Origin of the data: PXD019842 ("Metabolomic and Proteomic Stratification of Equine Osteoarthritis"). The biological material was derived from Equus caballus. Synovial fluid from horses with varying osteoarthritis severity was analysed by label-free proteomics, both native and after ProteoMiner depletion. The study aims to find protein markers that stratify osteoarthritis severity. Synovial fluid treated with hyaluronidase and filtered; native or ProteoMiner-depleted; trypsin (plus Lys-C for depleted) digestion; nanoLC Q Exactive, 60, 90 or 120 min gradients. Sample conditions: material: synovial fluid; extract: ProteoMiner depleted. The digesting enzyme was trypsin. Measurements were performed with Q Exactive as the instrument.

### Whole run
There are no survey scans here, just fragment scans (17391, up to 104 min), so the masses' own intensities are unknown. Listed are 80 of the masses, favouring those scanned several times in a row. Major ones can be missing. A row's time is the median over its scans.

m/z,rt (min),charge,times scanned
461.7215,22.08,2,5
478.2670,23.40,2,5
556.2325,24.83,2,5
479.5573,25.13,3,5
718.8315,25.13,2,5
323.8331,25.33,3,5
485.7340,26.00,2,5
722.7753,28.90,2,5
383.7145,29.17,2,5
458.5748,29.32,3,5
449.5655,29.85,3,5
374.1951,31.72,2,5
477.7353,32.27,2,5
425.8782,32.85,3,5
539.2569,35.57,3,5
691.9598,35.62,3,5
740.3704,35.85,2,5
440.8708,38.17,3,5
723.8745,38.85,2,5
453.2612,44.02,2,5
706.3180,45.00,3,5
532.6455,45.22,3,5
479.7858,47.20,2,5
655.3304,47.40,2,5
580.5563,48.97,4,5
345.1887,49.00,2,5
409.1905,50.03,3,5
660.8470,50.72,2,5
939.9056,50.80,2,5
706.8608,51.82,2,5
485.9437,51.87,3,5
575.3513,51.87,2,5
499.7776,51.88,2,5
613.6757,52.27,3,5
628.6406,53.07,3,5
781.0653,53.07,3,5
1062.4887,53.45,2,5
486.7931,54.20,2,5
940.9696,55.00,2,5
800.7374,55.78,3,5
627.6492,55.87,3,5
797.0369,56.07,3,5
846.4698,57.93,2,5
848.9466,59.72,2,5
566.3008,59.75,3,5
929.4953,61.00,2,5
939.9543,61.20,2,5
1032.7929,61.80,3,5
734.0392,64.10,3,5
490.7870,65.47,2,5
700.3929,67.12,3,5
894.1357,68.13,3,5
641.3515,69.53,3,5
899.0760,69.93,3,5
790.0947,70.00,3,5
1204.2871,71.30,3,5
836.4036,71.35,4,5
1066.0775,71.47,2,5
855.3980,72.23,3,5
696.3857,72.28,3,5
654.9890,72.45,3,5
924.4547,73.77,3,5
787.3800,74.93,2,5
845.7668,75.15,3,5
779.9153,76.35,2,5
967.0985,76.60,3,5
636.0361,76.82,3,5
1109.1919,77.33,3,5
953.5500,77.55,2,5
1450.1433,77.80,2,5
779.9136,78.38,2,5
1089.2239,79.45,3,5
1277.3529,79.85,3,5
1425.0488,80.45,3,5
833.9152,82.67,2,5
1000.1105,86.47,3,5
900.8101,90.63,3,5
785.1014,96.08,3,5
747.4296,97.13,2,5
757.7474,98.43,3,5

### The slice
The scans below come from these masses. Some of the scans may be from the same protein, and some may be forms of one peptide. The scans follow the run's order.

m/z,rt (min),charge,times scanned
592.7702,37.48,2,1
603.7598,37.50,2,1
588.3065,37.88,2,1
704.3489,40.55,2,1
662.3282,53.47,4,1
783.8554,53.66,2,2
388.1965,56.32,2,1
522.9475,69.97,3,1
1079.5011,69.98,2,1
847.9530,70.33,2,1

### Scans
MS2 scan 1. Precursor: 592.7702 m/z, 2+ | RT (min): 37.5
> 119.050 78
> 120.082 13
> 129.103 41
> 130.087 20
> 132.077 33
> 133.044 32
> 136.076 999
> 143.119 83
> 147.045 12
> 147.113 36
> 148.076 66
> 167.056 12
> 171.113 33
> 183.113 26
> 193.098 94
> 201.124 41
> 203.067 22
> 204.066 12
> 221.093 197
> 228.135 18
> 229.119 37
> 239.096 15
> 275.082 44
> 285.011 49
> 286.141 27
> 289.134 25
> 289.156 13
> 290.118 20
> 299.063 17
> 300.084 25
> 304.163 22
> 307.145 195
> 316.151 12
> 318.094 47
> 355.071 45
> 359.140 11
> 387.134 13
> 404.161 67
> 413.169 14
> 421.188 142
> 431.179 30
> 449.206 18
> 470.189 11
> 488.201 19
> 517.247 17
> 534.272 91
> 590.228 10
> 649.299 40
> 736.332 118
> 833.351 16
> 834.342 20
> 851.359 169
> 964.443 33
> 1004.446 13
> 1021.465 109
Peak annotations:
y(1) +K: 147.113
y(2) +C(+57.02): 307.145
y(3) +N: 421.188
y(4) +L: 534.272
y(5) +D: 649.299
y(6) +S: 736.332
y(7) +D: 851.359
y(8) +L: 964.443
y(9) +G: 1021.465
b(2) +YG: 221.093
b(4) +LD: 449.206
y(1)-H2O: 129.103
y(1)-NH3: 130.087
y(2)-H2O: 289.134
y(2)-NH3: 290.118
y(3)-NH3: 404.161
y(4)-NH3: 517.247
y(5)-H2O^2+: 316.151
y(7)-H2O: 833.351
y(9)-NH3: 1004.446
a(2): 193.098
internal GL-CO: 143.119
internal GL: 171.113
internal LD-CO: 201.124
internal DS: 203.067
internal LN: 228.135
internal LD: 229.119
internal NC(+57.02): 275.082
internal GLD: 286.141
internal DSD-H2O: 300.084
internal DSD: 318.094
internal LDSD: 431.179
immonium C(cam): 133.044
immonium Y: 136.076
Best hit: YGLDSDLNC(+57.02)K
Chance of being right: 99%
Protein: Serpin family F member 1 (SERPINF1, A0A9L0TIY3)

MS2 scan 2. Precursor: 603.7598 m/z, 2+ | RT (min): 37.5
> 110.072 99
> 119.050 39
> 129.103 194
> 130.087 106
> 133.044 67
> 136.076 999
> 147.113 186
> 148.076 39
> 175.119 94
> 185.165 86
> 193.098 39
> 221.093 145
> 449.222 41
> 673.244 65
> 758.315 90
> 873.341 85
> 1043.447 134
Relative to scan 1, the neutral mass is about 21.98 Da heavier. Shared peaks include that scan's b(2) and y(1). Shifted by that mass: scan 1's y(6) to 758.315, y(7) to 873.341, y(9) to 1043.447.
Peak annotations:
y(1) +K: 147.113
y(6): 758.315
y(7) +D: 873.341
y(9) +GL: 1043.447
b(2) +YG: 221.093
b(6): 673.244
y(1)-H2O: 129.103
y(1)-NH3: 130.087
a(2): 193.098
immonium C(cam): 133.044
immonium Y: 136.076
Best hit: YGLDSDLNC(+57.02)K, carrying a sodium ion in place of a proton (+21.982 Da) at an undetermined site
Chance of being right: 90%
Protein: Serpin family F member 1 (SERPINF1, A0A9L0TIY3)

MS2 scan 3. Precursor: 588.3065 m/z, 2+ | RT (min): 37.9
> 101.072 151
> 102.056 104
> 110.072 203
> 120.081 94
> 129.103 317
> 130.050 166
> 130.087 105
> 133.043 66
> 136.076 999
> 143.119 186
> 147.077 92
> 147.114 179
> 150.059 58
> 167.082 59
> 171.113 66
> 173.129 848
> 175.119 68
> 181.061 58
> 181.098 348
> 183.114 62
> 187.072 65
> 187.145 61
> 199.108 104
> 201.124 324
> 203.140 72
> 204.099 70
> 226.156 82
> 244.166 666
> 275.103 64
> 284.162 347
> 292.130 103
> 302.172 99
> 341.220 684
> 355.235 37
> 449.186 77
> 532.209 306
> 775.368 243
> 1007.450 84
Peak annotations:
y(1) +K: 147.114
y(2) +P: 244.166
y(7): 775.368
b(2) +TV: 201.124
b(3) +T: 302.172
y(1)-H2O: 129.103
y(1)-NH3: 130.087
y(2)-H2O: 226.156
b(2)-H2O: 183.114
b(3)-H2O: 284.162
a(2): 173.129
internal PTMSD: 532.209
Best hit: TVTVPTMSDPK
Chance of being right: 99%
Protein: Serpin family F member 1 (SERPINF1, A0A9L0TIY3)

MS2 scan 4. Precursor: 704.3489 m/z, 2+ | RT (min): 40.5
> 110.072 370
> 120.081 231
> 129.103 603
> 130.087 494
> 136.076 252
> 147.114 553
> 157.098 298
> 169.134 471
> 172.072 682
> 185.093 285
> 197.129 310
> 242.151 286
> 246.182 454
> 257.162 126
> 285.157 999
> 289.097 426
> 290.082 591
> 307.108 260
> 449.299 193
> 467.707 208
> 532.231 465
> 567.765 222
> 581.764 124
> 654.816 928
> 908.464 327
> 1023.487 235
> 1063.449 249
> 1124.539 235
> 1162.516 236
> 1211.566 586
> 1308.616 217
Peak annotations:
y(1) +K: 147.114
y(2) +V: 246.182
y(7): 908.464
y(8) +D: 1023.487
y(9) +T: 1124.539
y(10) +S: 1211.566
y(11) +P: 1308.616
y(11)^2+: 654.816
b(2) +VP: 197.129
b(10): 1162.516
b(10)^2+: 581.764
y(1)-H2O: 129.103
y(1)-NH3: 130.087
a(2): 169.134
internal PS-CO: 157.098
internal PS: 185.093
immonium H: 110.072
immonium F: 120.081
Best hit: VPSTDFLHNEVK with a sodium ion in place of a proton (+21.982 Da); the site is not settled
Chance of being right: 90%
Protein: SMB domain-containing protein (F6VTD3)

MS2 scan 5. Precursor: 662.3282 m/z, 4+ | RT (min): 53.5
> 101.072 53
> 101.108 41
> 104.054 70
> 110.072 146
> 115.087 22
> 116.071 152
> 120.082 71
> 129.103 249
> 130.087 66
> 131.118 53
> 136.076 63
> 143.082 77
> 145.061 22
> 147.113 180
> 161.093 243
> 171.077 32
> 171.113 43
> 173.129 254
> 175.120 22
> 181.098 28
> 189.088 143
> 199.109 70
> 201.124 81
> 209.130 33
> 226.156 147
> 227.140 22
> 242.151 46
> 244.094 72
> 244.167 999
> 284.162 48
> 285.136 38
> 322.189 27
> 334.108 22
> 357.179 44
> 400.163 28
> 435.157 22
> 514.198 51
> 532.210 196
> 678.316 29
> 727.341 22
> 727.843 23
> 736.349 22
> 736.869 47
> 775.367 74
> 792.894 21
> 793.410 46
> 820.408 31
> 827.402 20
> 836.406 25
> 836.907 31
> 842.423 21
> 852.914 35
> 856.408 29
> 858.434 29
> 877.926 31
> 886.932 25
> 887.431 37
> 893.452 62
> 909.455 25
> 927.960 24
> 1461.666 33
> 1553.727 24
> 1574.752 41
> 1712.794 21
Against scan 3, the neutral mass is about 1470.69 Da heavier. The peaks in common include scan 3's y(1), y(2) and y(7).
Peak annotations:
y(1) +K: 147.113
y(2) +P: 244.167
y(6): 678.316
y(7) +P: 775.367
y(15)^2+: 852.914
y(16)^2+ +L: 909.455
b(2) +TS: 189.088
b(12)^2+: 736.349
b(14)^2+ +TV: 836.406
b(15)^2+ +T: 886.932
y(1)-H2O: 129.103
y(1)-NH3: 130.087
y(2)-H2O: 226.156
y(2)-NH3: 227.140
b(2)-H2O: 171.077
b(3)-H2O: 284.162
b(12)-H2O^2+: 727.341
b(14)-H2O^2+: 827.402
b(15)-H2O^2+: 877.926
b(16)-NH3^2+: 927.960
a(2): 161.093
internal PT-CO: 171.113
internal SL-CO: 173.129
internal PT-H2O: 181.098
internal PT: 199.109
internal SL: 201.124
internal LQ: 242.151
internal QD: 244.094
internal FH: 285.136
internal MSD: 334.108
internal LQD: 357.179
internal DFH: 400.163
internal TMSD: 435.157
internal PTMSD: 532.210
immonium Q: 101.072
immonium K: 101.108
immonium M: 104.054
immonium H: 110.072
immonium F: 120.082
b(12)-H2O^2+ iso1: 727.843
b(14)^2+ iso1: 836.907
b(15)^2+ iso1: 887.431
Best hit: TSLQDFHLDEERTVTVPTMSDPK
Chance of being right: 90%
Protein: Serpin family F member 1 (SERPINF1, A0A9L0TIY3)

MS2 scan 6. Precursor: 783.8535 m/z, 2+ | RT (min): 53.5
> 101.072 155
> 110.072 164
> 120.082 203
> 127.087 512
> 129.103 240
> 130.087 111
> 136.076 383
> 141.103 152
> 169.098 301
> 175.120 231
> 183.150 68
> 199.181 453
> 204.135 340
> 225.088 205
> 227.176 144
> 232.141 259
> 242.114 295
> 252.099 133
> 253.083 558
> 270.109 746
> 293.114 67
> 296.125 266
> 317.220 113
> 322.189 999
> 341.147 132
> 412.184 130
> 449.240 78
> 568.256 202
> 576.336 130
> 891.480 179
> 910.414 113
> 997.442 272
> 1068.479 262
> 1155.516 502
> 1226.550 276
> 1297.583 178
Peak annotations:
y(1) +R: 175.120
y(2) +F: 322.189
y(4) +MD: 568.256
y(7) +NLD: 910.414
y(8) +S: 997.442
y(9) +A: 1068.479
y(10) +S: 1155.516
y(11) +A: 1226.550
y(12) +A: 1297.583
b(2) +(+57.02)-DP: 270.109
b(3) +A: 341.147
b(4) +A: 412.184
b(2)-H2O: 252.099
a(2): 242.114
internal PA-CO: 141.103
internal PA: 169.098
immonium F: 120.082
Best hit: (+57.02)-DPAASASNLDMDFR
Chance of being right: 35%
Other candidates: D(+57.02)PAASASNLDMDFR 25%
Too few site-determining ions to place the modification firmly.
Protein: Phospholipid transfer protein (PLTP, F7CR03), if the peptide is right

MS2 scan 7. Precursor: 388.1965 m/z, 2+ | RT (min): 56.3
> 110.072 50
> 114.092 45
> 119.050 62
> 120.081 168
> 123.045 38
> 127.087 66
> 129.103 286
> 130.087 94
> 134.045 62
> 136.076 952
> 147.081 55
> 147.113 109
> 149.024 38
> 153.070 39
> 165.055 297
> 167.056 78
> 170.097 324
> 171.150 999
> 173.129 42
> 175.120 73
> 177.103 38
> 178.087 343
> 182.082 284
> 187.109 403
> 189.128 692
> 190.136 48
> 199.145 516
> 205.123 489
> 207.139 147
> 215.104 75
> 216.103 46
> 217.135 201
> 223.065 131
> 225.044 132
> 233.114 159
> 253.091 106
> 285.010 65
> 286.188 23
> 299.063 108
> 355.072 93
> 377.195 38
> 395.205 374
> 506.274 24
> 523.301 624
Peak annotations: no ion series assigned
Best hit: no peptide assigned

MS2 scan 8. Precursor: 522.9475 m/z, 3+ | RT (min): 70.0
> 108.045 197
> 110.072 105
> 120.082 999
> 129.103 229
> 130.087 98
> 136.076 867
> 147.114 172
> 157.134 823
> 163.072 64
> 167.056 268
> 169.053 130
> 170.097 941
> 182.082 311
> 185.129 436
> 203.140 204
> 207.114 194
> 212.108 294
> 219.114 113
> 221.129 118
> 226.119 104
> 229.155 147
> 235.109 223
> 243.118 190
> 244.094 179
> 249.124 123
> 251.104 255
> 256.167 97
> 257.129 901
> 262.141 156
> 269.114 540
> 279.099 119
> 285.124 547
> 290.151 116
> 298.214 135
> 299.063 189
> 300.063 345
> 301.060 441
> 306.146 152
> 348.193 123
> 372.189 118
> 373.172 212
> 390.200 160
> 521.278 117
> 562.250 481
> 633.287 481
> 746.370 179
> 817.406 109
Peak annotations:
y(1) +K: 147.114
y(2) +D: 262.141
y(3) +Q: 390.200
y(5) +GD: 562.250
y(6) +A: 633.287
y(7) +L: 746.370
y(8) +A: 817.406
b(2) +AL: 185.129
b(3) +L: 298.214
y(1)-H2O: 129.103
y(1)-NH3: 130.087
y(3)-H2O: 372.189
y(3)-NH3: 373.172
a(2): 157.134
internal AY-CO: 207.114
internal AF: 219.114
internal AY: 235.109
internal DQ: 244.094
internal ALA: 256.167
internal AFA: 290.151
internal AYA: 306.146
internal LAY: 348.193
immonium F: 120.082
immonium Y: 136.076
Best hit: ALLAYAFALAGDQDK
Chance of being right: 99%
Protein: Alpha-2-macroglobulin (A2M, F6QAD8)

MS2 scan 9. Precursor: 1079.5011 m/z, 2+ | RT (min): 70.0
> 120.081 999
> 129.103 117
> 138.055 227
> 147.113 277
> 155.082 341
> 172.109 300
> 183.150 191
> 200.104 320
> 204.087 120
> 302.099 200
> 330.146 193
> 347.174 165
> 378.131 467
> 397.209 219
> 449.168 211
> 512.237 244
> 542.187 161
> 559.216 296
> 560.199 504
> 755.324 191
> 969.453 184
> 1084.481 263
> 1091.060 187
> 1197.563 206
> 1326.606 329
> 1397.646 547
Peak annotations:
y(1) +K: 147.113
y(3) +SY: 397.209
y(4) +D: 512.237
y(6) +NE: 755.324
y(8) +TL: 969.453
y(9) +D: 1084.481
y(10) +L: 1197.563
y(11) +E: 1326.606
y(12) +A: 1397.646
b(2) +QA: 200.104
b(3) +F: 347.174
y(1)-H2O: 129.103
b(3)-NH3: 330.146
b(5)-H2O: 559.216
b(5)-NH3: 560.199
a(2): 172.109
internal DDA: 302.099
internal FDD: 378.131
internal AFDD: 449.168
immonium F: 120.081
Best hit: QAFDDAIAELDTLNEDSYK
Chance of being right: 99%
Protein: 14-3-3 protein eta-like protein (K9KAK3)

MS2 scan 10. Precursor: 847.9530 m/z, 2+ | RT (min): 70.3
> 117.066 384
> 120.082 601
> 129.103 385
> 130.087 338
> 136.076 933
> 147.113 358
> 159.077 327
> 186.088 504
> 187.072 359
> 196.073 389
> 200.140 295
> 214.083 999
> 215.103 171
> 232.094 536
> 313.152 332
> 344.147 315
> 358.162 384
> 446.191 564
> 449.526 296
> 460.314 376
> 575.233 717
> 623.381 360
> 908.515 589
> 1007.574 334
Peak annotations:
y(1) +K: 147.113
y(4) +SLL: 460.314
y(5) +Y: 623.381
y(8) +GID: 908.515
y(9) +V: 1007.574
b(2) +(+57.02)-SS: 232.094
b(4) +VD: 446.191
b(5) +E: 575.233
y(1)-H2O: 129.103
y(1)-NH3: 130.087
b(2)-H2O: 214.083
b(3)-H2O: 313.152
a(1): 117.066
internal VD: 215.103
internal VDE: 344.147
internal DEL: 358.162
immonium Y: 136.076
Best hit: (+57.02)-SSVDELVGIDYSLLK
Chance of being right: 75%
Protein: Phospholipid transfer protein (PLTP, F7CR03), if the peptide is right

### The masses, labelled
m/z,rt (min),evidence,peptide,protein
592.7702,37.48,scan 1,YGLDSDLNC(+57.02)K,SERPINF1
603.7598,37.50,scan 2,YGLDSDLNC(+57.02)K + a sodium ion in place of a proton (+21.982 Da) (site open),SERPINF1
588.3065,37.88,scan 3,TVTVPTMSDPK,SERPINF1
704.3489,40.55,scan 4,VPSTDFLHNEVK with a sodium ion in place of a proton (+21.982 Da); the site is not settled,SMB domain-containing protein (F6VTD3)
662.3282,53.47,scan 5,TSLQDFHLDEERTVTVPTMSDPK,SERPINF1
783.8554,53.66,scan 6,(+57.02)-DPAASASNLDMDFR (only a guess),"PLTP, if the peptide is right"
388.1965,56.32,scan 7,unknown,-
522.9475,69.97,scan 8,ALLAYAFALAGDQDK,A2M
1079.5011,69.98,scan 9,QAFDDAIAELDTLNEDSYK,14-3-3 protein eta-like protein (K9KAK3)
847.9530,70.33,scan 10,(+57.02)-SSVDELVGIDYSLLK (uncertain),"PLTP, if the peptide is right"

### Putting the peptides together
- Scans 1, 2, 3 and 5: 3 peptides of Serpin family F member 1 (SERPINF1, A0A9L0TIY3). These scans cover residues 235-257 and 262-271 of its 426 residues.